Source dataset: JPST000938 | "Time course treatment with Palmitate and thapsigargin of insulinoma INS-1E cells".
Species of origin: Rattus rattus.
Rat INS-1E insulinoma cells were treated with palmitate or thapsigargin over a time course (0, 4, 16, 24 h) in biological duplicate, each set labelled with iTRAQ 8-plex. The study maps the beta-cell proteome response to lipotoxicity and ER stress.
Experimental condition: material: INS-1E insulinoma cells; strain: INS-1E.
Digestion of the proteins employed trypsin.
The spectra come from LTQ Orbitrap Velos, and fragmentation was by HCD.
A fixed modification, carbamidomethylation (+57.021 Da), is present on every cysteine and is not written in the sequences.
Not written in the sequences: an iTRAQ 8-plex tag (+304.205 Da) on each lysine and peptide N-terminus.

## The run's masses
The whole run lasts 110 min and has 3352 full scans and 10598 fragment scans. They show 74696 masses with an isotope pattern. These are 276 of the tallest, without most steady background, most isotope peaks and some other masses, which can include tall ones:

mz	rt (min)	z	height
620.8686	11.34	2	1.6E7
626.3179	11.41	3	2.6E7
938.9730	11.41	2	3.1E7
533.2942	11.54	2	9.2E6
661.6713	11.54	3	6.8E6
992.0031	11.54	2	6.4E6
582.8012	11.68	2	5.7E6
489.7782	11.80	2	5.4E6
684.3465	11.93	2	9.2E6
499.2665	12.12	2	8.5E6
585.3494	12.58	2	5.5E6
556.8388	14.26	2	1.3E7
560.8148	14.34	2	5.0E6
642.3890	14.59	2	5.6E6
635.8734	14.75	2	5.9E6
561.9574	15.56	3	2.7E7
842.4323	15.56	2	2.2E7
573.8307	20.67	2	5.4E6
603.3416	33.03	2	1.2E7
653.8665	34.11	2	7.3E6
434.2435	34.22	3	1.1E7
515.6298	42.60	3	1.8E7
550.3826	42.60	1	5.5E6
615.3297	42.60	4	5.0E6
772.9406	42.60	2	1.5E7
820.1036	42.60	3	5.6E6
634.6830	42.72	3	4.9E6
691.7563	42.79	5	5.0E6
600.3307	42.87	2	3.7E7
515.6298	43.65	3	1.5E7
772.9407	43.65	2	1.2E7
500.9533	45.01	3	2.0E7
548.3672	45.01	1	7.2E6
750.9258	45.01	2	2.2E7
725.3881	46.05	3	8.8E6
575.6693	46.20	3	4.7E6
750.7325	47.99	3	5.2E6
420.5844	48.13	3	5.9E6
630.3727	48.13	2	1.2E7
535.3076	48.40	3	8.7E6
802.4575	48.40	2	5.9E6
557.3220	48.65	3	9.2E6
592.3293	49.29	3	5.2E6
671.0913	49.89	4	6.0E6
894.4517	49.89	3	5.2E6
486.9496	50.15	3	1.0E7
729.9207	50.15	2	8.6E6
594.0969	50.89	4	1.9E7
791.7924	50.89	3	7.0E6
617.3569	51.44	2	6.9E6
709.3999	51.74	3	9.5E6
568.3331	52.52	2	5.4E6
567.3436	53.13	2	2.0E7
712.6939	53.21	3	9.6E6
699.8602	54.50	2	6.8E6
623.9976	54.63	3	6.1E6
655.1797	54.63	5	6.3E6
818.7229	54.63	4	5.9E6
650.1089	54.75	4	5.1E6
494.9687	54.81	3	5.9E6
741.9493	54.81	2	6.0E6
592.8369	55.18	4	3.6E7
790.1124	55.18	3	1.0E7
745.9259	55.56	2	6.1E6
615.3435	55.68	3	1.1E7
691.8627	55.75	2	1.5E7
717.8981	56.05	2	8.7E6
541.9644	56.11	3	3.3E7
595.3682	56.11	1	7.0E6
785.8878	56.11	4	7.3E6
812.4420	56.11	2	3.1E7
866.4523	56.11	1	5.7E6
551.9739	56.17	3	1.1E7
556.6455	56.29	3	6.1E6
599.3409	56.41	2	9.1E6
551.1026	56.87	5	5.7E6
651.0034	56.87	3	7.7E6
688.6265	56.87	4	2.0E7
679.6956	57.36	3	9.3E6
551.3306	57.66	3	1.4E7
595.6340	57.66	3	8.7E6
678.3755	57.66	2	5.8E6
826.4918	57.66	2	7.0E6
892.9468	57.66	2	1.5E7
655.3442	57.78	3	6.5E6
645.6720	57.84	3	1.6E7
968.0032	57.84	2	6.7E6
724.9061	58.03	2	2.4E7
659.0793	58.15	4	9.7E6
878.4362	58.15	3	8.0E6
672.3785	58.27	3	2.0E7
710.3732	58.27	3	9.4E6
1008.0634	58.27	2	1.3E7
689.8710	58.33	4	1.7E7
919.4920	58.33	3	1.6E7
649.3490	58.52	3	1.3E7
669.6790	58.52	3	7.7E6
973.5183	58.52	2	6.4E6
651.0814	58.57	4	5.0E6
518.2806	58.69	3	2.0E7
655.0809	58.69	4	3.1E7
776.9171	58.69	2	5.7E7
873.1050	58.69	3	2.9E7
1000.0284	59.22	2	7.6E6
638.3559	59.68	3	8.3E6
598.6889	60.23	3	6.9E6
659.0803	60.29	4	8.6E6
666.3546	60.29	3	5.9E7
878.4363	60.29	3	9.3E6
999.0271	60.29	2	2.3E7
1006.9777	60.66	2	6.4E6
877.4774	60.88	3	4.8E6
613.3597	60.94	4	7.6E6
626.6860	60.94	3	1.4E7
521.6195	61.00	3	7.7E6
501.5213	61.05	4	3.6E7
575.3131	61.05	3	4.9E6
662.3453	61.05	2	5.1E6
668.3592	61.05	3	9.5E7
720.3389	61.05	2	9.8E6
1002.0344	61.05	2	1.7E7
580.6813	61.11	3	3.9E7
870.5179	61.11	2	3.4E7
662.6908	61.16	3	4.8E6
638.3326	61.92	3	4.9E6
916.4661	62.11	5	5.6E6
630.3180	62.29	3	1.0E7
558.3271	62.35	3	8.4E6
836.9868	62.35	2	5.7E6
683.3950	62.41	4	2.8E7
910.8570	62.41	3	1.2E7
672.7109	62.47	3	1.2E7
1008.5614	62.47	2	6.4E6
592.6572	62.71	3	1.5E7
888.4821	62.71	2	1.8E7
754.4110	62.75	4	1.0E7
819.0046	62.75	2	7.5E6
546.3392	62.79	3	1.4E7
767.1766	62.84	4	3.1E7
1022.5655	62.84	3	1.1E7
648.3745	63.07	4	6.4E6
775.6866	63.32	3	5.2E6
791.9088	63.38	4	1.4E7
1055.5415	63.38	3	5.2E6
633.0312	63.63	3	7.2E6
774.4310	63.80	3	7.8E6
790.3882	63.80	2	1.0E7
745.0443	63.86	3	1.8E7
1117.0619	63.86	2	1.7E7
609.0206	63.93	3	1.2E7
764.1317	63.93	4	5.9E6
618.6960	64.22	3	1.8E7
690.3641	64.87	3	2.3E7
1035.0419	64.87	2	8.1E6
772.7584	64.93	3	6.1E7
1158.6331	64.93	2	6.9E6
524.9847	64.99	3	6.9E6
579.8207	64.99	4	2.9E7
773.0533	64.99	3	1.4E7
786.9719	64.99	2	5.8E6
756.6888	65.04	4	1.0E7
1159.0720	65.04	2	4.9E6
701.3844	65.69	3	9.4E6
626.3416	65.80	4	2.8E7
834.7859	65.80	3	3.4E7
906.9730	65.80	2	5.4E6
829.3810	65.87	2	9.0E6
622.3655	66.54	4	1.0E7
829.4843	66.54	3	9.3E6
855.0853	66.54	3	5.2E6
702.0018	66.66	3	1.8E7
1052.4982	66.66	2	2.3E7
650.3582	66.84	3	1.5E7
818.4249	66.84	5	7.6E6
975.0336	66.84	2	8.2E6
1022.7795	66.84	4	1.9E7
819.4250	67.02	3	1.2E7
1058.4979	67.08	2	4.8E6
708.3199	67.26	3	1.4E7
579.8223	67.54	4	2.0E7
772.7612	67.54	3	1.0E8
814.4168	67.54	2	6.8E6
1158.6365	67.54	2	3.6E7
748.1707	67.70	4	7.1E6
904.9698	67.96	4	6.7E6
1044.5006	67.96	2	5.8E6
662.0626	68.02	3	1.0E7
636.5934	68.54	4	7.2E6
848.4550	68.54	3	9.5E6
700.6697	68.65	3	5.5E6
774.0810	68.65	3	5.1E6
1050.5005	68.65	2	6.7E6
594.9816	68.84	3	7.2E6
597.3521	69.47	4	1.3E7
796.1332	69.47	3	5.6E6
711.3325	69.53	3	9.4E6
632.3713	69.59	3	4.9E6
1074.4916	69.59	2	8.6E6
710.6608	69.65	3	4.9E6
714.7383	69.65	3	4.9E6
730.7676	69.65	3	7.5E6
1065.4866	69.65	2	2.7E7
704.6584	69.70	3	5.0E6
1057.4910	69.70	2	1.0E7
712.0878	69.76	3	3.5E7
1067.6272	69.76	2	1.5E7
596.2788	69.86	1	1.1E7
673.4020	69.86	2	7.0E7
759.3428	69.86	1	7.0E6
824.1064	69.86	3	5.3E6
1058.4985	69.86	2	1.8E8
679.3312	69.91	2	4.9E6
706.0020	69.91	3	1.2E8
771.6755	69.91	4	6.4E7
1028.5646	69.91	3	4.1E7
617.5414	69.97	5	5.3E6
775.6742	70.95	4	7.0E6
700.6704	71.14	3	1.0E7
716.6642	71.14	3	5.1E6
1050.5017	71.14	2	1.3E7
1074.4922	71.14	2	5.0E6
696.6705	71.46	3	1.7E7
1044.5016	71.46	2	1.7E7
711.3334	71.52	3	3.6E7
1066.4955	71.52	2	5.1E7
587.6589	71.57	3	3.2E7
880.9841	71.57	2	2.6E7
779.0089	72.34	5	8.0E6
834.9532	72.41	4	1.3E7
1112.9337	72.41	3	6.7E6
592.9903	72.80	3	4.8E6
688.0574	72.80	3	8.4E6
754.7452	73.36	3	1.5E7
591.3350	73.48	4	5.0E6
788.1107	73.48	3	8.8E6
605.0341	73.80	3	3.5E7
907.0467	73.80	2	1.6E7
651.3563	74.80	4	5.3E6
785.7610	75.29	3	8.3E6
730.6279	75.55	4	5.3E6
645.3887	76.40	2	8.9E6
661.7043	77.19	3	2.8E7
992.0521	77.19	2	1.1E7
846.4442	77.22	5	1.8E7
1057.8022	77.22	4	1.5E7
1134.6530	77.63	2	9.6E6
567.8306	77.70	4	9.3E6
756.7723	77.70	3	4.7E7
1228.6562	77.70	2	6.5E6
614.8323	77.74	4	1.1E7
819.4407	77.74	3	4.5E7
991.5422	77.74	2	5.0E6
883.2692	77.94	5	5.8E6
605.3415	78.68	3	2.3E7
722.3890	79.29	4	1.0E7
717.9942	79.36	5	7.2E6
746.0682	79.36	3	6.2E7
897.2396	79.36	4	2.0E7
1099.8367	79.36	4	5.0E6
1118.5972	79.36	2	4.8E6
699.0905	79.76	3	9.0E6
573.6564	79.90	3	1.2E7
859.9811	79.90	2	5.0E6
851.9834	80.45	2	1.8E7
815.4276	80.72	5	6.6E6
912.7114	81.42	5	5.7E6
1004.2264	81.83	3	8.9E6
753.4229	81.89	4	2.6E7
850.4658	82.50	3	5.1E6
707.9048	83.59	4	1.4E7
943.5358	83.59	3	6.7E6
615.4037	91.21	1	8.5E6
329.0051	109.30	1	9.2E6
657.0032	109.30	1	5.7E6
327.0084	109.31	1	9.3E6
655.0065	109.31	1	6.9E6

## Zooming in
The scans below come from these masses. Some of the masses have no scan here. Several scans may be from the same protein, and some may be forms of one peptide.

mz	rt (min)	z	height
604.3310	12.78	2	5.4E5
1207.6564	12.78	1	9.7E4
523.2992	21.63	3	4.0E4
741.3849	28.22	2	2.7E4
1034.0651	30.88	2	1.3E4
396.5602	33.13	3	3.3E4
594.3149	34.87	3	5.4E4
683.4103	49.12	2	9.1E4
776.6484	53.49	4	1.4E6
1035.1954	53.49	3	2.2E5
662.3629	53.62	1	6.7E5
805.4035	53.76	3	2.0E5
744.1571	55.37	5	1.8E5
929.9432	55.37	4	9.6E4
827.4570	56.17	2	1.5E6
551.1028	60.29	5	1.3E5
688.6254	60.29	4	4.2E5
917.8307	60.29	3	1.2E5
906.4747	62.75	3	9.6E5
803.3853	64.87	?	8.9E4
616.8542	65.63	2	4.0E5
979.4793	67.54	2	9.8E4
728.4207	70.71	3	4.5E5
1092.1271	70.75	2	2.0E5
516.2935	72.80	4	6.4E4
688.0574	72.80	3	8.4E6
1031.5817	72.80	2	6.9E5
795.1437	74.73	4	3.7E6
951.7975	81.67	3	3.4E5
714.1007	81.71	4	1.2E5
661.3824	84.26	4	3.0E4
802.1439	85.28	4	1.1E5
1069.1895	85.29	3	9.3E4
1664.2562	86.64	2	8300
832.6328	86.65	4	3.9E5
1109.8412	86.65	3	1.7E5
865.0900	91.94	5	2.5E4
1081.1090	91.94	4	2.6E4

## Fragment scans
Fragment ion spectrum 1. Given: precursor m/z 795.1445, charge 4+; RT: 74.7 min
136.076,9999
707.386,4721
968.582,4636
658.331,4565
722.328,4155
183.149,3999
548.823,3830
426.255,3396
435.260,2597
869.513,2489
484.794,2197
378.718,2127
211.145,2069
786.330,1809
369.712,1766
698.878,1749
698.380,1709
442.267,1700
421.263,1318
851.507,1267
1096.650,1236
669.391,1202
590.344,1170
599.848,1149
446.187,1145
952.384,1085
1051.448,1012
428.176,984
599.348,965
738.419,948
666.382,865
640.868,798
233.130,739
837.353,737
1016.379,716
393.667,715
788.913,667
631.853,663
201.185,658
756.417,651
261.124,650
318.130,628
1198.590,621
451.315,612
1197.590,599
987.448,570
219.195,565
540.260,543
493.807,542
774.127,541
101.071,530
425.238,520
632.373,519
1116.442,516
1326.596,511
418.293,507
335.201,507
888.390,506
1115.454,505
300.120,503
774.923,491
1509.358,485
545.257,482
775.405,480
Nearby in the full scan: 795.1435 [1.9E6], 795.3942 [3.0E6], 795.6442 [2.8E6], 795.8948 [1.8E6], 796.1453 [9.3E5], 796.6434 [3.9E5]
Sequences that fit:
1. HGGLSLVQTTDYIYPIVDDPYMM(+31.99)GR	0.55
2. HGGLSLVQTTDYIYPIVDDPYM(+31.99)MGR	0.35
Too few site-determining ions to place the modification firmly.
Protein: Selenide, water dikinase 1 (Sephs1, A6JLZ9, Rattus norvegicus)
Peaks accounted for, taking the likeliest candidate:
- y6, 786.330
- y6++, 393.667
- y8, 1016.379
- y9, 1115.454
- b1, 442.267
- b4, 669.391
- b4++, 335.201
- b5++, 378.718
- b6, 869.513
- b6++, 435.260
- b7, 968.582
- b7++, 484.794
- b8, 1096.650
- b8++, 548.823
- b9++, 599.348
- b11++, 707.386
- b12++, 788.913
- b5-H2O, 738.419
- b5-H2O++, 369.712
- b6-H2O, 851.507
- b6-H2O++, 426.255
- b9-H2O++, 590.344
- b10-H2O++, 640.868
- b11-H2O++, 698.380
- b11-NH3++, 698.878
- internal PI-CO, 183.149
- internal PI, 211.145
- internal YP-CO, 233.130
- internal YP, 261.124
- internal TTD-H2O, 300.120
- internal TTD, 318.130
- internal PIVD, 425.238
- internal QTTD, 446.187
- internal PIVDD, 540.260
- imm Q, 101.071
- imm Y, 136.076
- b9++ isotope, 599.848
- y9 isotope, 1116.442

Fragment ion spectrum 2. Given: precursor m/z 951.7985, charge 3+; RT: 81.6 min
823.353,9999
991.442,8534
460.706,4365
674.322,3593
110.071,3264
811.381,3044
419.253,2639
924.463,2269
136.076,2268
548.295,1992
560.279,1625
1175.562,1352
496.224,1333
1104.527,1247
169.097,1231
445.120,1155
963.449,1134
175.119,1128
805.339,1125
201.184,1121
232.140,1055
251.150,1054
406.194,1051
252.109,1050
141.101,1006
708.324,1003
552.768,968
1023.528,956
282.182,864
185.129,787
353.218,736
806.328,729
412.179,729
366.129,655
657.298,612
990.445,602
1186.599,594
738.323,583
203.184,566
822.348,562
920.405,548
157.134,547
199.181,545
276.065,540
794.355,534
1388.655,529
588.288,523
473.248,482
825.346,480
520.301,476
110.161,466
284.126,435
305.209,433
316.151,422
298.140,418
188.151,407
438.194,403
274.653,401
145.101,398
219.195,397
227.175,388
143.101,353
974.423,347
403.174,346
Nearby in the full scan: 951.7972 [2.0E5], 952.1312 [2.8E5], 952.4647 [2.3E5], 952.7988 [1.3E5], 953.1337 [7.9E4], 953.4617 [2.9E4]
Sequences that fit:
1. NECDPALALLSDYVLHNSNTM(+15.99)R	0.99
Protein: 26S proteasome non-ATPase regulatory subunit 2 (Psmd2, Q4FZT9, Rattus norvegicus)
Peaks accounted for:
- y1, 175.119
- y6, 738.323
- y7++, 438.194
- b1, 419.253
- b2, 548.295
- b3, 708.324
- b4, 823.353
- b5, 920.405
- b6, 991.442
- b7, 1104.527
- b8, 1175.562
- y4-CH4SO, 473.248
- y5-CH4SO, 560.279
- y6-CH4SO, 674.322
- y7-CH4SO, 811.381
- y7-CH4SO++, 406.194
- y8-CH4SO, 924.463
- y9-CH4SO, 1023.528
- y10-CH4SO, 1186.599
- y12-CH4SO, 1388.655
- b4-H2O, 805.339
- b4-NH3, 806.328
- b6-NH3, 974.423
- a2, 520.301
- a6, 963.449
- internal PA-CO, 141.101
- internal AL-CO, 157.134
- internal PA, 169.097
- internal AL, 185.129
- internal LL-CO, 199.181
- internal LL, 227.175
- internal LH, 251.150
- internal HN, 252.109
- internal CD, 276.065
- internal PAL, 282.182
- internal DPA, 284.126
- internal LSD-H2O, 298.140
- internal LSD, 316.151
- internal PALA, 353.218
- internal SDY, 366.129
- imm H, 110.071
- imm Y, 136.076
- whole tag, 305.209

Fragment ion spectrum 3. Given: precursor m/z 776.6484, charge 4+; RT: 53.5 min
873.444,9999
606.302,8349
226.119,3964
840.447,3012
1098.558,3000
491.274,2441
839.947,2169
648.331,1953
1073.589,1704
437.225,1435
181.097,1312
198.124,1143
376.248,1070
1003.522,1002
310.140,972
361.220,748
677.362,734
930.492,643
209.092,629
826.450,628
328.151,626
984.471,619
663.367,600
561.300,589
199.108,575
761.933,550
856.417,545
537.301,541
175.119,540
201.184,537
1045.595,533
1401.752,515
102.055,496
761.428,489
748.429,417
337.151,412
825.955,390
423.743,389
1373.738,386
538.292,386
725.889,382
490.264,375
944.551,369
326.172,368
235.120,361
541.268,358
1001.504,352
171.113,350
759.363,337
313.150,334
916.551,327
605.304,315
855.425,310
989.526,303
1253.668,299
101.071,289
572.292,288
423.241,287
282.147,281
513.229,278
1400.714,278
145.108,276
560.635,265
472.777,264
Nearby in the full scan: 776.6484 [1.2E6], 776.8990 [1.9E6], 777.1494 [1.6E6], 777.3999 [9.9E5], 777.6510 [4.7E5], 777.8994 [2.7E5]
Sequences that fit:
1. ADDPHFRPLPVEPTEPQPQSAEVSR	0.99
Protein: Rab effector Noc2 (Rph3al, O54880, Rattus norvegicus)
Peaks accounted for:
- y1, 175.119
- y3, 361.220
- y4, 490.264
- y5, 561.300
- y6, 648.331
- y8, 873.444
- y8++, 437.225
- y9, 1001.504
- y10, 1098.558
- b1, 376.248
- b2, 491.274
- b3, 606.302
- b7++, 572.292
- b9++, 677.362
- b10++, 725.889
- b12++, 839.947
- b15++, 1003.522
- y7-NH3, 759.363
- y8-H2O, 855.425
- y8-NH3, 856.417
- y9-NH3, 984.471
- y10-NH3++, 541.268
- y11-H2O++, 605.304
- b14-NH3++, 930.492
- internal PT-CO, 171.113
- internal PT-H2O, 181.097
- internal PQ-CO, 198.124
- internal PT, 199.108
- internal PQ, 226.119
- internal PH, 235.120
- internal EPT-H2O, 310.140
- internal PQS, 313.150
- internal PVE, 326.172
- internal EPT, 328.151
- internal PQSAE, 513.229
- internal PHFR, 538.292
- internal PHFRPL, 748.429
- imm Q, 101.071
- imm E, 102.055
- b12++ isotope, 840.447

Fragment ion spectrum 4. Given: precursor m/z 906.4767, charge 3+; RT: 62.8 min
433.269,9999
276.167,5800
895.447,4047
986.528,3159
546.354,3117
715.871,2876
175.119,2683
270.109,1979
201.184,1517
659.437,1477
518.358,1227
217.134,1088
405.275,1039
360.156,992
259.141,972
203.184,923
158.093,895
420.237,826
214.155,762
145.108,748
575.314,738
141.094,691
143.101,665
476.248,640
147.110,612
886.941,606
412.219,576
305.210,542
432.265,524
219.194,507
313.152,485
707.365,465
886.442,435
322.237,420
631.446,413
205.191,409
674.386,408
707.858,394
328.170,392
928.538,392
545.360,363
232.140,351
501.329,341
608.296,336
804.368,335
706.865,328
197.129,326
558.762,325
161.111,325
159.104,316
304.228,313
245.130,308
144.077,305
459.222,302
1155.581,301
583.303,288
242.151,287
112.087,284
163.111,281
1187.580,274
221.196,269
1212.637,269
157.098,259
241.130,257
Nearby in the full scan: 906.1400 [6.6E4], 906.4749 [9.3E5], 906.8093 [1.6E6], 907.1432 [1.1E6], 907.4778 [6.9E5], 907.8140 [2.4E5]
Sequences that fit:
1. QILPGDPFDNSSRPSQVVAETR	0.99
Protein: Elongation factor 2 (Eef2, P05197, Rattus norvegicus)
Peaks accounted for:
- y1, 175.119
- y2, 276.167
- y4, 476.248
- y5, 575.314
- y6, 674.386
- y9, 986.528
- y13++, 715.871
- y16++, 895.447
- b1, 433.269
- b2, 546.354
- b3, 659.437
- b6, 928.538
- y1-NH3, 158.093
- y2-NH3, 259.141
- y4-NH3, 459.222
- y11-NH3, 1212.637
- y13-H2O++, 706.865
- y13-NH3++, 707.365
- y16-H2O++, 886.442
- y16-NH3++, 886.941
- a1, 405.275
- a2, 518.358
- a3, 631.446
- internal PF-CO, 217.134
- internal PF, 245.130
- internal PGD, 270.109
- internal PSQ, 313.152
- internal DPF, 360.156
- internal PSQV, 412.219
- imm R-NH3, 112.087
- whole tag, 305.210
- y13-NH3++ isotope, 707.858

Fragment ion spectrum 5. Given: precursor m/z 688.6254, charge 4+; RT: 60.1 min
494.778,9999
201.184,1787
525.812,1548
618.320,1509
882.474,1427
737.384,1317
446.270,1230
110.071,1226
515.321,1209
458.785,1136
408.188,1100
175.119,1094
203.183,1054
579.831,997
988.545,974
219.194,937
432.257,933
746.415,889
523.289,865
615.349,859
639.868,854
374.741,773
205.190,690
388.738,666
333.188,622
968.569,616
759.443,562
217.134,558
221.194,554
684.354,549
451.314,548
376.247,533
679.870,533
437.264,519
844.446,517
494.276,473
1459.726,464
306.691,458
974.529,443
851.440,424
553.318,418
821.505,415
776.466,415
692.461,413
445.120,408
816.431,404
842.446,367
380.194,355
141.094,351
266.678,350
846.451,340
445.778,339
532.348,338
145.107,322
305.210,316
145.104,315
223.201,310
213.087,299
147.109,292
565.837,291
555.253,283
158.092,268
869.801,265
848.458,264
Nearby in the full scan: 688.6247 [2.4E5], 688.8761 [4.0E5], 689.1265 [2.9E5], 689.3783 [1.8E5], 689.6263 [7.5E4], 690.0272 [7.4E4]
Sequences that fit:
1. ARPFPDGLAEDIDKGEVSAR	0.99
Protein: Elongation factor 2 (Eef2, P05197, Rattus norvegicus)
Peaks accounted for:
- y1, 175.119
- y3, 333.188
- y4, 432.257
- y6, 618.320
- y7++, 525.812
- y9++, 639.868
- y14++, 882.474
- b1, 376.247
- b2, 532.348
- b2++, 266.678
- b4, 776.466
- b4++, 388.738
- b5++, 437.264
- b6, 988.545
- b6++, 494.778
- b7++, 523.289
- b8++, 579.831
- b9++, 615.349
- b10++, 679.870
- b11++, 737.384
- b13++, 851.440
- y1-NH3, 158.092
- b2-NH3, 515.321
- b3-NH3++, 306.691
- b4-NH3, 759.443
- internal PD, 213.087
- whole tag, 305.210

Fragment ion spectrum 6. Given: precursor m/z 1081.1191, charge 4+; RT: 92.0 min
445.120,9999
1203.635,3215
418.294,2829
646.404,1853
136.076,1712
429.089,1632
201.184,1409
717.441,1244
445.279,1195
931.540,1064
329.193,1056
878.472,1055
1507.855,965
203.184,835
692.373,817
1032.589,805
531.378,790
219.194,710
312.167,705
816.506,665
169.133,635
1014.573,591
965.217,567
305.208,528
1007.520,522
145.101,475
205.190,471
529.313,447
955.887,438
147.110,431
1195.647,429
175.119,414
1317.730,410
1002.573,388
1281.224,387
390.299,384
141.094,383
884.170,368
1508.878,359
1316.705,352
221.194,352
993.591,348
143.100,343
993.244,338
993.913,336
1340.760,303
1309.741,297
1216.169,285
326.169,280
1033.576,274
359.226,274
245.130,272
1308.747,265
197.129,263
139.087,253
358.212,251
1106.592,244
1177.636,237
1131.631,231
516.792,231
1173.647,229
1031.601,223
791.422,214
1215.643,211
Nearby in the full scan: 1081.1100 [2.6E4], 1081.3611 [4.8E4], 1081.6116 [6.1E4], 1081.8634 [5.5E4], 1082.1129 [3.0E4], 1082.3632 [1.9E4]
Sequences that fit:
1. LLDAVDTYIPVPTRDLEKPFLLPVESVYSIPGR	0.90
Protein: Elongation factor Tu, mitochondrial (Tufm, P85834, Rattus norvegicus)
Peaks accounted for:
- y1, 175.119
- y3, 329.193
- y5, 529.313
- y6, 692.373
- y7, 791.422
- y8, 878.472
- y9, 1007.520
- y10, 1106.592
- y11, 1203.635
- y12, 1316.705
- b1, 418.294
- b2, 531.378
- b3, 646.404
- b4, 717.441
- b5, 816.506
- b6, 931.540
- b7, 1032.589
- b8, 1195.647
- b9, 1308.747
- b21+++, 1002.573
- y3-NH3, 312.167
- b7-H2O, 1014.573
- a1, 390.299
- internal PV-CO, 169.133
- internal PV, 197.129
- internal PF, 245.130
- internal PVE, 326.169
- internal PFL, 358.212
- imm Y, 136.076
- whole tag, 305.208
- b7 isotope, 1033.576
- b9 isotope, 1309.741
- y12 isotope, 1317.730

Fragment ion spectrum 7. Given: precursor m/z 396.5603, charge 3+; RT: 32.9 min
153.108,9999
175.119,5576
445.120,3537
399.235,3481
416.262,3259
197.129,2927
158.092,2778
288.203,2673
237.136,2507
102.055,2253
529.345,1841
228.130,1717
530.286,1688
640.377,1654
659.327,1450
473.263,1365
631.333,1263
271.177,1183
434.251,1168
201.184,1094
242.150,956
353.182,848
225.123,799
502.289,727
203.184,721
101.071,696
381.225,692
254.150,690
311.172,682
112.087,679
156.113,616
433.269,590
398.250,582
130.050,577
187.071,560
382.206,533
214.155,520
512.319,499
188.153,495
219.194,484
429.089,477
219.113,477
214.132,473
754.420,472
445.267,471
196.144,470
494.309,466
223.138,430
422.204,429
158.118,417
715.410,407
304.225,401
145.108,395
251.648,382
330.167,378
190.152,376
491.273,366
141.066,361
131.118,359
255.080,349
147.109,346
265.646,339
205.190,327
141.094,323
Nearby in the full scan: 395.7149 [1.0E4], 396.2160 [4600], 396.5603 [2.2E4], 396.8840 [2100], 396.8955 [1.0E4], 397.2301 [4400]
Sequences that fit: unknown

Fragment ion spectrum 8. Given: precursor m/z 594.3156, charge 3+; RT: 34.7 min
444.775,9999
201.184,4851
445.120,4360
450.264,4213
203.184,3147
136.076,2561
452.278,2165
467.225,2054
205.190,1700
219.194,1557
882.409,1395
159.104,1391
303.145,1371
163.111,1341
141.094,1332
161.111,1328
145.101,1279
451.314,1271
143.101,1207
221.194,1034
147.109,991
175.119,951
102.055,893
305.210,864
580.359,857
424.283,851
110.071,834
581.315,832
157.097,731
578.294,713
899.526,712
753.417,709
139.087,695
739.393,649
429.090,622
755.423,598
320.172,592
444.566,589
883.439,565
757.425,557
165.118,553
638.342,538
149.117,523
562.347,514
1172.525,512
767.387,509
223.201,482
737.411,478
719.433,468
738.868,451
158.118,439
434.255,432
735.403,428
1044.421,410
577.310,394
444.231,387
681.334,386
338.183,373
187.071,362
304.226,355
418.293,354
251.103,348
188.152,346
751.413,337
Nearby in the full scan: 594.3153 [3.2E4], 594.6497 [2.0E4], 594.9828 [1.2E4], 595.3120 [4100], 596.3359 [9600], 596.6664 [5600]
Sequences that fit:
1. FEGEDYREK	0.99
Protein: SWI/SNF related, matrix associated, actin dependent regulator of chromatin, subfamily a, member 5 (Smarca5, A0A8I5ZQQ5, Rattus norvegicus)
Peaks accounted for:
- y1, 451.314
- y2, 580.359
- y4, 899.526
- y4++, 450.264
- b1, 452.278
- b2, 581.315
- b3, 638.342
- b4, 767.387
- b5, 882.409
- y2-H2O, 562.347
- y3-NH3, 719.433
- a1, 424.283
- a4, 739.393
- imm E, 102.055
- imm Y, 136.076
- whole tag, 305.210

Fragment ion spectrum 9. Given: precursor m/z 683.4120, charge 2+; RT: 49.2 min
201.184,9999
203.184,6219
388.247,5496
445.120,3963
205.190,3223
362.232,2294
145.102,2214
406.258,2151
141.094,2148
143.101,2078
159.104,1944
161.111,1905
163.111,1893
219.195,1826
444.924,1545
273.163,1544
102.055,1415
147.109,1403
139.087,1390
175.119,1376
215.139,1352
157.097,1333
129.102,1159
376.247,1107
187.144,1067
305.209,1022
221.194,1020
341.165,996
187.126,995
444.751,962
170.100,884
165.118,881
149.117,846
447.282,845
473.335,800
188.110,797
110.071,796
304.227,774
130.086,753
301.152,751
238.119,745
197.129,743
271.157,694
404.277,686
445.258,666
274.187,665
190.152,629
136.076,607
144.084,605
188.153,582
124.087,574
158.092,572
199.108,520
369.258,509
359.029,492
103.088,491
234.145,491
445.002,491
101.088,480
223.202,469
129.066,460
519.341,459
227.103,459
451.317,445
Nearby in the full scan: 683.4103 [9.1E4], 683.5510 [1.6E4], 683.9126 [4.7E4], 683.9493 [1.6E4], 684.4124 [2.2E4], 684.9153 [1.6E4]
Sequences that fit: unknown

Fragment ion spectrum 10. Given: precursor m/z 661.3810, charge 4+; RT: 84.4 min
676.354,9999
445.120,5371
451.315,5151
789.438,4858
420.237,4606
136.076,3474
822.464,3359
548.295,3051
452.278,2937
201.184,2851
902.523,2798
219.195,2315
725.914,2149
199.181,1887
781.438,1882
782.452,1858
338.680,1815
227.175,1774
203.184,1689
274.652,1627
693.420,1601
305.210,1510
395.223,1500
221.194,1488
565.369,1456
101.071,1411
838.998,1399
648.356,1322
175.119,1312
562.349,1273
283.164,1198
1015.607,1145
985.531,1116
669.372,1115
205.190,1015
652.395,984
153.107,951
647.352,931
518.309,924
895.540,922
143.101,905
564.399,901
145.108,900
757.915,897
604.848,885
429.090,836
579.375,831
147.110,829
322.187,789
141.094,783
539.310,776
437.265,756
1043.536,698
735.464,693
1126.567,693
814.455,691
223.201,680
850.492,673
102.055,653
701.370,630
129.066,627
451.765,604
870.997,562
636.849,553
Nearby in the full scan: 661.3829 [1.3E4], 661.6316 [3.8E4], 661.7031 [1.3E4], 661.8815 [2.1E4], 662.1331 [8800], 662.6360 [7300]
Sequences that fit:
1. DQQILLLLEEKEM(+15.99)IFR	0.99
Protein: A-kinase anchor protein 13 (Akap13, F1M3G7, Rattus norvegicus)
Peaks accounted for:
- y1, 175.119
- y2, 322.187
- y7++, 636.849
- y8++, 701.370
- y9++, 757.915
- y10++, 814.455
- y11++, 870.997
- b1, 420.237
- b2, 548.295
- b3, 676.354
- b4, 789.438
- b5, 902.523
- b6, 1015.607
- y4-CH4SO, 518.309
- y5-CH4SO, 647.352
- y7-CH4SO++, 604.848
- y8-CH4SO++, 669.372
- y9-CH4SO++, 725.914
- y10-CH4SO++, 782.452
- y11-CH4SO++, 838.998
- a3, 648.356
- internal KEM(+15.99)I, 822.464
- imm Q, 101.071
- imm E, 102.055
- whole tag, 305.210

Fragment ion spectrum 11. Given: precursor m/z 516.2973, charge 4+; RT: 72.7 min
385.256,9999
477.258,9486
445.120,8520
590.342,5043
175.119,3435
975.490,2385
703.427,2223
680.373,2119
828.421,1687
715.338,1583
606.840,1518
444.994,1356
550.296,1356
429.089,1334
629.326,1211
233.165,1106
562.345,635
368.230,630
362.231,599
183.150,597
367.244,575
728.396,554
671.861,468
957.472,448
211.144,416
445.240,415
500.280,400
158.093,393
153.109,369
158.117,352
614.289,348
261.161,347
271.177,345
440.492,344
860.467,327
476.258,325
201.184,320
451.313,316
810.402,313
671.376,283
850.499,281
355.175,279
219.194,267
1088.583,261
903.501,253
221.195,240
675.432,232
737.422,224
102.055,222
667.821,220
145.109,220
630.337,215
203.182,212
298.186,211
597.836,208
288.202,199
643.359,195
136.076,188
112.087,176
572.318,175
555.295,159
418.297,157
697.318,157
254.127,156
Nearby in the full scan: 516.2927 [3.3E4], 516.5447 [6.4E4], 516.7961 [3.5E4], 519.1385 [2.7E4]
Sequences that fit:
1. GDLLFLTNRVEDPIR	0.90
Protein: Signal peptidase complex catalytic subunit SEC11A (Sec11a, P42667, Rattus norvegicus)
Peaks accounted for:
- y1, 175.119
- y2, 288.202
- y3, 385.256
- y4, 500.280
- y5, 629.326
- y6, 728.396
- y9++, 550.296
- y10++, 606.840
- y11++, 680.373
- b1, 362.231
- b2, 477.258
- b3, 590.342
- b4, 703.427
- b5, 850.499
- y1-NH3, 158.093
- y2-NH3, 271.177
- y3-H2O, 367.244
- y3-NH3, 368.230
- y10-H2O++, 597.836
- y11-H2O++, 671.376
- y11-NH3++, 671.861
- a3, 562.345
- a4, 675.432
- internal PI-CO, 183.150
- internal PI, 211.144
- internal LF-CO, 233.165
- internal LF, 261.161
- internal FLTN, 476.258
- imm E, 102.055
- imm R-NH3, 112.087
- y5 isotope, 630.337

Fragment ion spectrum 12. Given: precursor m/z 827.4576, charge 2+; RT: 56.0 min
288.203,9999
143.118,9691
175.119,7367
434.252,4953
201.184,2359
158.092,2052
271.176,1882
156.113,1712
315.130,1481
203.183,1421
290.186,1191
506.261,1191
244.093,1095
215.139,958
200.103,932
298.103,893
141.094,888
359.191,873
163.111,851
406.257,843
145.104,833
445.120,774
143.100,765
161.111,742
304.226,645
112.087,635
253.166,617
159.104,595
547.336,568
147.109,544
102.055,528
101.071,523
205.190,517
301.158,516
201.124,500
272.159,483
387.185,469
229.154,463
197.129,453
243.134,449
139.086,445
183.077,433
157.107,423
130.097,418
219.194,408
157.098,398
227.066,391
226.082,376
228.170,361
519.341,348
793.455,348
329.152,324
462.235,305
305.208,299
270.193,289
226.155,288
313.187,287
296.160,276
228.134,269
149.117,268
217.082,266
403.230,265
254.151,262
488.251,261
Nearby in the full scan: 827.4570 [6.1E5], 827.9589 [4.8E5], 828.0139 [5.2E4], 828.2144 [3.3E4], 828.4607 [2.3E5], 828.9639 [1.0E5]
Sequences that fit: unknown

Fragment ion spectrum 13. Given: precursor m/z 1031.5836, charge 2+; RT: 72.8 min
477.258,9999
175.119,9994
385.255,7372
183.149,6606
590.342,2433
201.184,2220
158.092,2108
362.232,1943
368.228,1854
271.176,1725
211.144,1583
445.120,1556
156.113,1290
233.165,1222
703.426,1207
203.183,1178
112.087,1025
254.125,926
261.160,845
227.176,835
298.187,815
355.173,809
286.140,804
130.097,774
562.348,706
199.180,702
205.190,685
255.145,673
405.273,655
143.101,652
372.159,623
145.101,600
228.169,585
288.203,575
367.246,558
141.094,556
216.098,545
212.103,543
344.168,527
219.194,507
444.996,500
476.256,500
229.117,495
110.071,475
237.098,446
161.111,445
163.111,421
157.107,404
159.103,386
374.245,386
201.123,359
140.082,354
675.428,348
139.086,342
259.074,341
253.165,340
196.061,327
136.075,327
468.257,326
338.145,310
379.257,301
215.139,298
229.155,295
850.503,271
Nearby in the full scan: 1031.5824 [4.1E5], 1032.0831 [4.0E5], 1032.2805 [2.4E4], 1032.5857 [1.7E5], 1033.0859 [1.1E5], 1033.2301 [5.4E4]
Same neutral mass as scan 11, at another charge and at about the same time. Recurring here: scan 11's b1, b2, b3, b4, b5, y1, y2 and y3.
Sequences that fit:
1. GDLLFLTNRVEDPIR	0.99
Protein: Signal peptidase complex catalytic subunit SEC11A (Sec11a, P42667, Rattus norvegicus)
Peaks accounted for:
- y1, 175.119
- y2, 288.203
- y3, 385.255
- b1, 362.232
- b2, 477.258
- b3, 590.342
- b4, 703.426
- b5, 850.503
- y1-H2O, 157.107
- y1-NH3, 158.092
- y2-NH3, 271.176
- y3-H2O, 367.246
- y3-NH3, 368.228
- a3, 562.348
- a4, 675.428
- internal PI-CO, 183.149
- internal LL-CO, 199.180
- internal DL-CO, 201.123
- internal PI, 211.144
- internal LT, 215.139
- internal TN, 216.098
- internal LL, 227.176
- internal DL, 229.117
- internal LF-CO, 233.165
- internal LF, 261.160
- internal LLF, 374.245
- internal FLTN, 476.256
- imm R-NH3, 112.087

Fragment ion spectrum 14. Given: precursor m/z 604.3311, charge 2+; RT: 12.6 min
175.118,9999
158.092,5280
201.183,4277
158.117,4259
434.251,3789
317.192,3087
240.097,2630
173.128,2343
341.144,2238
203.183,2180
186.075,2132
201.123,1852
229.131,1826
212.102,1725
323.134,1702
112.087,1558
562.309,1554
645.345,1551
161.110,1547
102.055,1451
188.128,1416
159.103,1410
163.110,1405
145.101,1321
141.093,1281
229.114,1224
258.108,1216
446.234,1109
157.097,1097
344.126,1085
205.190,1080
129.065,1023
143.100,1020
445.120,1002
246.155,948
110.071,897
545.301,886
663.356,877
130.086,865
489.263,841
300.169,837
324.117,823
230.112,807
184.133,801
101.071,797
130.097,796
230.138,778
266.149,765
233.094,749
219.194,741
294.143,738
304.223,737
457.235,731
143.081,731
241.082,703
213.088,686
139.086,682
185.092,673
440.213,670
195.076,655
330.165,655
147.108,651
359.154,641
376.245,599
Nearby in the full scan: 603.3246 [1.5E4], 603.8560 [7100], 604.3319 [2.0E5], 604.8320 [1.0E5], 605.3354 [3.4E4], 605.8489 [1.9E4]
Sequences that fit:
1. EQTVEAAR	0.99
Protein: Unconventional myosin-VIIb (Myo7b, F1M885, Rattus norvegicus)
Peaks accounted for:
- y1, 175.118
- y2, 246.155
- y3, 317.192
- y4, 446.234
- y5, 545.301
- b1, 434.251
- b2, 562.309
- b3, 663.356
- y1-NH3, 158.092
- y2-NH3, 229.131
- y3-NH3, 300.169
- b3-H2O, 645.345
- internal TVE, 330.165
- imm Q, 101.071
- imm E, 102.055
- imm R-NH3, 112.087

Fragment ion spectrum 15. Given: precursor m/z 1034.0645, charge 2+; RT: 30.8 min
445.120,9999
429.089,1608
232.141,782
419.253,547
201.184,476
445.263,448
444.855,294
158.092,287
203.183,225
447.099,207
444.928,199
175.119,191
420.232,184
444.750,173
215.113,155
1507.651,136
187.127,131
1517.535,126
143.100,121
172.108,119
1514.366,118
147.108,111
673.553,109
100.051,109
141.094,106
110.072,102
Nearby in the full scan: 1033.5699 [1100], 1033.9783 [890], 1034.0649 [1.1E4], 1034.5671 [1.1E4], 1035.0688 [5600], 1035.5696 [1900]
Sequences that fit: no peptide assigned

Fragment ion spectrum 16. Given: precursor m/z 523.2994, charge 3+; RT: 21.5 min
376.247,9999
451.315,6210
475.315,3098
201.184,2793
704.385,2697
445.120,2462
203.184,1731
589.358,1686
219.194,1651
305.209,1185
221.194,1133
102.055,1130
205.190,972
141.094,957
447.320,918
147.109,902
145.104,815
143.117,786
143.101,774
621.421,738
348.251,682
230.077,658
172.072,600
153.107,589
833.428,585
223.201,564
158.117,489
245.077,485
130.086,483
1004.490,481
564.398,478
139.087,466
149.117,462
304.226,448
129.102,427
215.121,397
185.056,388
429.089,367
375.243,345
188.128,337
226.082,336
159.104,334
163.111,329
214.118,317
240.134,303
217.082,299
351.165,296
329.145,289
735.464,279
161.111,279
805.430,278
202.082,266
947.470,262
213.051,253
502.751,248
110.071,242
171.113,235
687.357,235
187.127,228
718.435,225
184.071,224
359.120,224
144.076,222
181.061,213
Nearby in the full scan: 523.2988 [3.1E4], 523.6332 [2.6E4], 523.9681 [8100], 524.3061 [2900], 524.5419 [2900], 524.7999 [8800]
Sequences that fit:
1. AVNDENGLK	0.99
Protein: EBNA1 binding protein 2 (Ebna1bp2, M0RDZ0, Rattus norvegicus)
Peaks accounted for:
- y1, 451.315
- y2, 564.398
- y3, 621.421
- y4, 735.464
- b1, 376.247
- b2, 475.315
- b3, 589.358
- b4, 704.385
- b5, 833.428
- b6, 947.470
- b7, 1004.490
- y4-NH3, 718.435
- b4-NH3, 687.357
- a1, 348.251
- a2, 447.320
- a5, 805.430
- internal GL-CO, 143.117
- internal NG-CO, 144.076
- internal GL, 171.113
- internal NG, 172.072
- internal ND-CO, 202.082
- internal VN, 214.118
- internal DE-CO, 217.082
- internal ND, 230.077
- internal DE, 245.077
- internal VND, 329.145
- internal NDE, 359.120
- imm E, 102.055
- whole tag, 305.209

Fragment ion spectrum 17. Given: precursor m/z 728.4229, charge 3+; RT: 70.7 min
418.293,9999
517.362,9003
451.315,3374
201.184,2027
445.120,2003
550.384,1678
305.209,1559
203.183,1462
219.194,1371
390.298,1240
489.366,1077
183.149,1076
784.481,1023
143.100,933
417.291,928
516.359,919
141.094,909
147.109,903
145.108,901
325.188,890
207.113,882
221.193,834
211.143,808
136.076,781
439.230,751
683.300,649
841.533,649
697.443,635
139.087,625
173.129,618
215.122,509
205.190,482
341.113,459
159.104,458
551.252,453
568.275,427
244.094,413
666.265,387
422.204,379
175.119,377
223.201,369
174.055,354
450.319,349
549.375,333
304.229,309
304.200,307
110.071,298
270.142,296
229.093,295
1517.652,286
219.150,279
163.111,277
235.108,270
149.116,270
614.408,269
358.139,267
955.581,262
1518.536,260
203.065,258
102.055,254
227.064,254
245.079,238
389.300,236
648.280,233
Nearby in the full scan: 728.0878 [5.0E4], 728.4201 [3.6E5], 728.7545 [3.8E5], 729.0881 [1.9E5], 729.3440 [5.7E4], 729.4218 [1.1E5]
Sequences that fit:
1. IVPLNNEDSLSFVK	0.99
Protein: Dynein axonemal assembly factor 9 (Dnaaf9, A0ABK0LQG3, Rattus norvegicus)
Peaks accounted for:
- y1, 451.315
- y2, 550.384
- y3, 697.443
- y4, 784.481
- b1, 418.293
- b2, 517.362
- b3, 614.408
- b5, 841.533
- b6, 955.581
- a1, 390.298
- a2, 489.366
- internal PL-CO, 183.149
- internal DS, 203.065
- internal SF-CO, 207.113
- internal PL, 211.143
- internal ED-H2O, 227.064
- internal NN, 229.093
- internal SF, 235.108
- internal NE, 244.094
- internal ED, 245.079
- internal PLN, 325.188
- internal NNE, 358.139
- internal PLNN, 439.230
- internal PLNNE, 568.275
- internal PLNNED, 683.300
- imm E, 102.055
- whole tag, 305.209

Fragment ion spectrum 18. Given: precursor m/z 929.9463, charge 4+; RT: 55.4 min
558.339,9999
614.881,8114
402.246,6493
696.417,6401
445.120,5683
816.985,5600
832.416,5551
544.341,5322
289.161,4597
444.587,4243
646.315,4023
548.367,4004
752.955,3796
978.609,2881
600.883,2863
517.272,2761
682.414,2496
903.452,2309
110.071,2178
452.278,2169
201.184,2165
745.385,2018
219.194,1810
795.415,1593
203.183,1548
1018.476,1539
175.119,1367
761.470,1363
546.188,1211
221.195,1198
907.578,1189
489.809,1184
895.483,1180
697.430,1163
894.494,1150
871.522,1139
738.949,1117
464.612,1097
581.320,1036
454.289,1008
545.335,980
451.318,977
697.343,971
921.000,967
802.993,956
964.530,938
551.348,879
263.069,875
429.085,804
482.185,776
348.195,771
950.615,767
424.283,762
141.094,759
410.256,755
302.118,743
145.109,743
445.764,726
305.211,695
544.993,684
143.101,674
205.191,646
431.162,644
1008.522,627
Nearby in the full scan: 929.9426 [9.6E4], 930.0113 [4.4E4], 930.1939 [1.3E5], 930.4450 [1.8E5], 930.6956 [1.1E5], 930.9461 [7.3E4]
Sequences that fit:
1. LRPVHAHLYLQPGM(+15.99)EDGSDDM(+15.99)DASVEDIGGR	0.98
Protein: Ubiquitin carboxyl-terminal hydrolase 34 (Usp34, A0A8I5ZVK3, Rattus norvegicus)
Peaks accounted for:
- y1, 175.119
- y3, 289.161
- y4, 402.246
- y5, 517.272
- y6, 646.315
- y7, 745.385
- y8, 832.416
- y9, 903.452
- y10, 1018.476
- b5, 907.578
- b5++, 454.289
- b6, 978.609
- b6++, 489.809
- b7++, 558.339
- b8++, 614.881
- b8+++, 410.256
- b9++, 696.417
- b9+++, 464.612
- b10++, 752.955
- b11++, 816.985
- b11+++, 544.993
- a6, 950.615
- internal DM(+15.99), 263.069
- internal PGM(+15.99), 302.118
- internal PGM(+15.99)E, 431.162
- internal PGM(+15.99)ED, 546.188
- imm H, 110.071
- whole tag, 305.211
- b11+++ isotope, 545.335

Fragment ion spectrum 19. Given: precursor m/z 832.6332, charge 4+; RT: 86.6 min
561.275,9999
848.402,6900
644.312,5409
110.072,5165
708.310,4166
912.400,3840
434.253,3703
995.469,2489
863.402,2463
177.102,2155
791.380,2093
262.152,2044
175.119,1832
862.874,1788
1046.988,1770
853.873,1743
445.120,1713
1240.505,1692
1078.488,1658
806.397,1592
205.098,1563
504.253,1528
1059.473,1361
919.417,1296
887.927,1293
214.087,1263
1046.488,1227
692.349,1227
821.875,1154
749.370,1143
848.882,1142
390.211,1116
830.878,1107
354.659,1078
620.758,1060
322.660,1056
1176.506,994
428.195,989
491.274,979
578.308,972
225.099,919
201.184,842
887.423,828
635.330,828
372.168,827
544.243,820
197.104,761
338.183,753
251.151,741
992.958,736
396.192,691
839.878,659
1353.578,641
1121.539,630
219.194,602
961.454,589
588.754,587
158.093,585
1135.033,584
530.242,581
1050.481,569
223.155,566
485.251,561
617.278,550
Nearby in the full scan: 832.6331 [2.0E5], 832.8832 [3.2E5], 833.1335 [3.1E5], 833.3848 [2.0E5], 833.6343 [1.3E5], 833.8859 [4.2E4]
Sequences that fit:
1. EGSGGGGGM(+15.99)DDIFSHIFGGGLFGFM(+15.99)GNQSR	0.99
Protein: DnaJ homolog subfamily A member 2 (Dnaja2, O35824, Rattus norvegicus)
Peaks accounted for:
- y1, 175.119
- y2, 262.152
- y3, 390.211
- y4, 504.253
- y5, 561.275
- y6, 708.310
- y6++, 354.659
- y7++, 428.195
- y8, 912.400
- y9, 1059.473
- y9++, 530.242
- b1, 434.253
- b2, 491.274
- b3, 578.308
- b4, 635.330
- b5, 692.349
- b6, 749.370
- b7, 806.397
- b11, 1240.505
- b12, 1353.578
- b15++, 862.874
- b16++, 919.417
- b17++, 992.958
- b20++, 1078.488
- b21++, 1135.033
- y1-NH3, 158.093
- y5-NH3, 544.243
- y6-CH4SO, 644.312
- y6-CH4SO++, 322.660
- y7-CH4SO, 791.380
- y7-CH4SO++, 396.192
- y8-CH4SO, 848.402
- y9-CH4SO, 995.469
- b11-CH4SO, 1176.506
- b15-H2O++, 853.873
- internal FG-CO, 177.102
- internal SH-CO, 197.104
- internal FG, 205.098
- internal HI-CO, 223.155
- internal SH, 225.099
- internal HI, 251.151
- internal SHI, 338.183
- internal FSH, 372.168
- internal IFSH, 485.251
- imm H, 110.072

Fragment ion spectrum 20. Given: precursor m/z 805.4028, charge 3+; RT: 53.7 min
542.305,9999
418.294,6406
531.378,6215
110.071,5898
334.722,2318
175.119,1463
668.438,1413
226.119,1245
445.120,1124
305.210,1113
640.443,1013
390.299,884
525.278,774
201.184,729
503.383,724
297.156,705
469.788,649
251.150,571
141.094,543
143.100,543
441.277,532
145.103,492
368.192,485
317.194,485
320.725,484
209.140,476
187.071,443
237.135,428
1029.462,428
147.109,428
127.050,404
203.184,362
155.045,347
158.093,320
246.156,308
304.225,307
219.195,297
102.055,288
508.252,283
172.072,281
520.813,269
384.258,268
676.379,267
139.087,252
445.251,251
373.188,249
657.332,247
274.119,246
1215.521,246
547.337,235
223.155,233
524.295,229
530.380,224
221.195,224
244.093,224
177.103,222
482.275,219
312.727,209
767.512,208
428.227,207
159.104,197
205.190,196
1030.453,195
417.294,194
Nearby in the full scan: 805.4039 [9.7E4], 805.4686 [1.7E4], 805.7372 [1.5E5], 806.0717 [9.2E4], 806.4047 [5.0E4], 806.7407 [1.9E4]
Sequences that fit:
1. ILHVNGFNGEGGEEDPQAAR	0.99
Protein: Guanine nucleotide-binding protein G(s) subunit alpha isoforms XLas (Gnas, Q63803, Rattus norvegicus)
Peaks accounted for:
- y1, 175.119
- y2, 246.156
- y3, 317.194
- y4, 445.251
- y5, 542.305
- y6, 657.332
- y10, 1029.462
- y12, 1215.521
- b1, 418.294
- b2, 531.378
- b3, 668.438
- b3++, 334.722
- b4, 767.512
- b4++, 384.258
- b5++, 441.277
- b6++, 469.788
- y1-NH3, 158.093
- y4-NH3, 428.227
- y5-NH3, 525.278
- a1, 390.299
- a2, 503.383
- a3, 640.443
- internal NG, 172.072
- internal GE, 187.071
- internal HV-CO, 209.140
- internal LH-CO, 223.155
- internal PQ, 226.119
- internal HV, 237.135
- internal GEG, 244.093
- internal LH, 251.150
- internal PQA, 297.156
- internal PQAA, 368.192
- imm E, 102.055
- imm H, 110.071
- whole tag, 305.210
- y10 isotope, 1030.453

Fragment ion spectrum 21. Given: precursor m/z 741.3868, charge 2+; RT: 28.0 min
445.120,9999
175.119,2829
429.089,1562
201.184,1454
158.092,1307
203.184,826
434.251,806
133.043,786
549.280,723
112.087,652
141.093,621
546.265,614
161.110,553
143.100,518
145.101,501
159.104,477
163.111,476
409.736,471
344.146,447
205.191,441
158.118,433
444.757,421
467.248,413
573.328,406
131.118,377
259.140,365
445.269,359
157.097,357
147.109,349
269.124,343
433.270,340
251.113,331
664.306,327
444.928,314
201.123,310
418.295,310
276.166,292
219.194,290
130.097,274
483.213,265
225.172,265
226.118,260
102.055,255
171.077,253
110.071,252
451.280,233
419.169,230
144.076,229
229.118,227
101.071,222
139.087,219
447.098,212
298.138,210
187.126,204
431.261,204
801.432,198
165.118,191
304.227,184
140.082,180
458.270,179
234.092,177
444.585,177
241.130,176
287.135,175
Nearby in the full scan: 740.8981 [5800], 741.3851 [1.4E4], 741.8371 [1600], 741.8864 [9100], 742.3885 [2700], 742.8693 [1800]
Sequences that fit: unidentified

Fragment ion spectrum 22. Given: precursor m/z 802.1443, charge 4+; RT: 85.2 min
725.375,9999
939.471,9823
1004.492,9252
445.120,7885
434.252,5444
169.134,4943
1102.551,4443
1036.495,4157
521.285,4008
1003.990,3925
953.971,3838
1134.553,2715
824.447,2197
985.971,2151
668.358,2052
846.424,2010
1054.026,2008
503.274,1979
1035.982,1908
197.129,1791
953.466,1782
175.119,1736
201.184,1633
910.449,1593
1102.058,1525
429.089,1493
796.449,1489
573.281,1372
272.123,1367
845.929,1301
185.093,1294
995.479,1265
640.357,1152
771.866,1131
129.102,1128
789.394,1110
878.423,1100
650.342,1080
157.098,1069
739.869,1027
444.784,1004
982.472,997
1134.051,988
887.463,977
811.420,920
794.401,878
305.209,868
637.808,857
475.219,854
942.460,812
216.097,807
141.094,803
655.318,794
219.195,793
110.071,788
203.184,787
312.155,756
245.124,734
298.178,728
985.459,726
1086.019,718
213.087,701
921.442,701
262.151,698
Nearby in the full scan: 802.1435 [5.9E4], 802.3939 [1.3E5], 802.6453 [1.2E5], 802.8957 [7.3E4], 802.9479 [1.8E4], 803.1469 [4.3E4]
Sequences that fit:
1. ESFGVDPVTSQNVQYFLDRFYM(+15.99)SR	0.90
Protein: [Pyruvate dehydrogenase (acetyl-transferring)] kinase isozyme 1, mitochondrial (Pdk1, Q63065, Rattus norvegicus)
Peaks accounted for:
- y1, 175.119
- y2, 262.151
- y15++, 985.459
- y16++, 1035.982
- y18++, 1134.051
- b1, 434.252
- b2, 521.285
- b3, 668.358
- b4, 725.375
- b5, 824.447
- b6, 939.471
- y2-NH3, 245.124
- y5-CH4SO, 655.318
- y6-CH4SO, 811.420
- y15-CH4SO++, 953.466
- y16-CH4SO++, 1003.990
- y18-CH4SO++, 1102.058
- b2-H2O, 503.274
- b3-H2O, 650.342
- b6-H2O, 921.442
- a3, 640.357
- a5, 796.449
- internal GVD, 272.123
- internal PVT, 298.178
- internal VDP, 312.155
- whole tag, 305.209
- y15-CH4SO++ isotope, 953.971
- y16-CH4SO++ isotope, 1004.492
- y16++ isotope, 1036.495

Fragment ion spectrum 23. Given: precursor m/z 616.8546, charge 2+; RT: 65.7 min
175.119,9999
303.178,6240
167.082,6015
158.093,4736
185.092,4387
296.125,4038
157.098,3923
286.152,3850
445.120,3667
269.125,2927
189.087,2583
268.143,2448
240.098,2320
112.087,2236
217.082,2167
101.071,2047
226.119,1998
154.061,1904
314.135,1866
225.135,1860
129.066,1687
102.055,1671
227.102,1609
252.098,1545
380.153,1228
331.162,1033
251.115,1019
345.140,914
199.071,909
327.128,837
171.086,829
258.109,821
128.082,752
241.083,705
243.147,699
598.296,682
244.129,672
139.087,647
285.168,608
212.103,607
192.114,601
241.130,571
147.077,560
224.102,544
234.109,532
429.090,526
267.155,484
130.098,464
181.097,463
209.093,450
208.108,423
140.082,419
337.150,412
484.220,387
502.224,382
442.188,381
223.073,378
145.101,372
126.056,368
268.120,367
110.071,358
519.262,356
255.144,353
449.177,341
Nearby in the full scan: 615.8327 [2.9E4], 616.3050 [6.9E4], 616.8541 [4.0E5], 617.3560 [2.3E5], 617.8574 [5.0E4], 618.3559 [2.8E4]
Sequences that fit: unidentified

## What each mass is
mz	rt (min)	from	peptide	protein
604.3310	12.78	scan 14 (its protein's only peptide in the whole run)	EQTVEAAR	Myo7b (rests on one peptide)
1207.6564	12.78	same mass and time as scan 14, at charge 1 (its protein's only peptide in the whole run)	EQTVEAAR	Myo7b (rests on one peptide)
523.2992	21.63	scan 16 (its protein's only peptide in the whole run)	AVNDENGLK	Ebna1bp2 (rests on one peptide)
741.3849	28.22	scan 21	not assigned	-
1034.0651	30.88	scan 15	not assigned	-
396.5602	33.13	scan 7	not assigned	-
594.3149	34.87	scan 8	FEGEDYREK	Smarca5
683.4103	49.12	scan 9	not assigned	-
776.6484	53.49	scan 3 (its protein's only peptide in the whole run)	ADDPHFRPLPVEPTEPQPQSAEVSR	Rph3al (rests on one peptide)
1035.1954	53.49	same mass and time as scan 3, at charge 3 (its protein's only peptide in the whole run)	ADDPHFRPLPVEPTEPQPQSAEVSR	Rph3al (rests on one peptide)
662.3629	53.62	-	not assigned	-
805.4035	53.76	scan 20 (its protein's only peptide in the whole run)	ILHVNGFNGEGGEEDPQAAR	Gnas (rests on one peptide)
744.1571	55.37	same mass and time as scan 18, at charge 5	LRPVHAHLYLQPGM(+15.99)EDGSDDM(+15.99)DASVEDIGGR	Usp34
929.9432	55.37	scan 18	LRPVHAHLYLQPGM(+15.99)EDGSDDM(+15.99)DASVEDIGGR	Usp34
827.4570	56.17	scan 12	not assigned	-
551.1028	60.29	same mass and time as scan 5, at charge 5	ARPFPDGLAEDIDKGEVSAR	Eef2
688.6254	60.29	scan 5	ARPFPDGLAEDIDKGEVSAR	Eef2
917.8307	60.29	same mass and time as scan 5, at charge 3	ARPFPDGLAEDIDKGEVSAR	Eef2
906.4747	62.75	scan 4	QILPGDPFDNSSRPSQVVAETR	Eef2
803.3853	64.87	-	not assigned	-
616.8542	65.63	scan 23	not assigned	-
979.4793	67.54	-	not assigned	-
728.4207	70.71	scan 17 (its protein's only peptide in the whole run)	IVPLNNEDSLSFVK	Dnaaf9 (rests on one peptide)
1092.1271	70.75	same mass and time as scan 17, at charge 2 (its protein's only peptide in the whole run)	IVPLNNEDSLSFVK	Dnaaf9 (rests on one peptide)
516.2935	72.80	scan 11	GDLLFLTNRVEDPIR	Sec11a
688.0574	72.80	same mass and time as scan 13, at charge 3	GDLLFLTNRVEDPIR	Sec11a
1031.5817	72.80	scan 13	GDLLFLTNRVEDPIR	Sec11a
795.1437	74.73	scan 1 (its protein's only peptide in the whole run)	HGGLSLVQTTDYIYPIVDDPYMM(+31.99)GR (site uncertain)	Sephs1 (rests on one peptide)
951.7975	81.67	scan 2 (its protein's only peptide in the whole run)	NECDPALALLSDYVLHNSNTM(+15.99)R	Psmd2 (rests on one peptide)
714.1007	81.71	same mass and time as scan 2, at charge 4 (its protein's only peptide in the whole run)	NECDPALALLSDYVLHNSNTM(+15.99)R	Psmd2 (rests on one peptide)
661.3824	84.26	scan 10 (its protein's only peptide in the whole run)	DQQILLLLEEKEM(+15.99)IFR	Akap13 (rests on one peptide)
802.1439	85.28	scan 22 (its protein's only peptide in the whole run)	ESFGVDPVTSQNVQYFLDRFYM(+15.99)SR	Pdk1 (rests on one peptide)
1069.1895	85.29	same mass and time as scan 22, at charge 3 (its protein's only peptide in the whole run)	ESFGVDPVTSQNVQYFLDRFYM(+15.99)SR	Pdk1 (rests on one peptide)
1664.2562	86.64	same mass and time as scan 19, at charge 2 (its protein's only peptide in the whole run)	EGSGGGGGM(+15.99)DDIFSHIFGGGLFGFM(+15.99)GNQSR	Dnaja2 (rests on one peptide)
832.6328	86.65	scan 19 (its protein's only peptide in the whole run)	EGSGGGGGM(+15.99)DDIFSHIFGGGLFGFM(+15.99)GNQSR	Dnaja2 (rests on one peptide)
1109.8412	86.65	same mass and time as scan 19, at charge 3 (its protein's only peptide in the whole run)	EGSGGGGGM(+15.99)DDIFSHIFGGGLFGFM(+15.99)GNQSR	Dnaja2 (rests on one peptide)
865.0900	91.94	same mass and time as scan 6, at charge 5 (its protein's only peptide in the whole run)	LLDAVDTYIPVPTRDLEKPFLLPVESVYSIPGR	Tufm (rests on one peptide)
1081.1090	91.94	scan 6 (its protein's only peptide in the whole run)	LLDAVDTYIPVPTRDLEKPFLLPVESVYSIPGR	Tufm (rests on one peptide)

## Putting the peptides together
- Scans 4 and 5: 2 peptides of Elongation factor 2 (Eef2, P05197, Rattus norvegicus). These scans cover residues 606-625 and 818-839 of its 858 residues.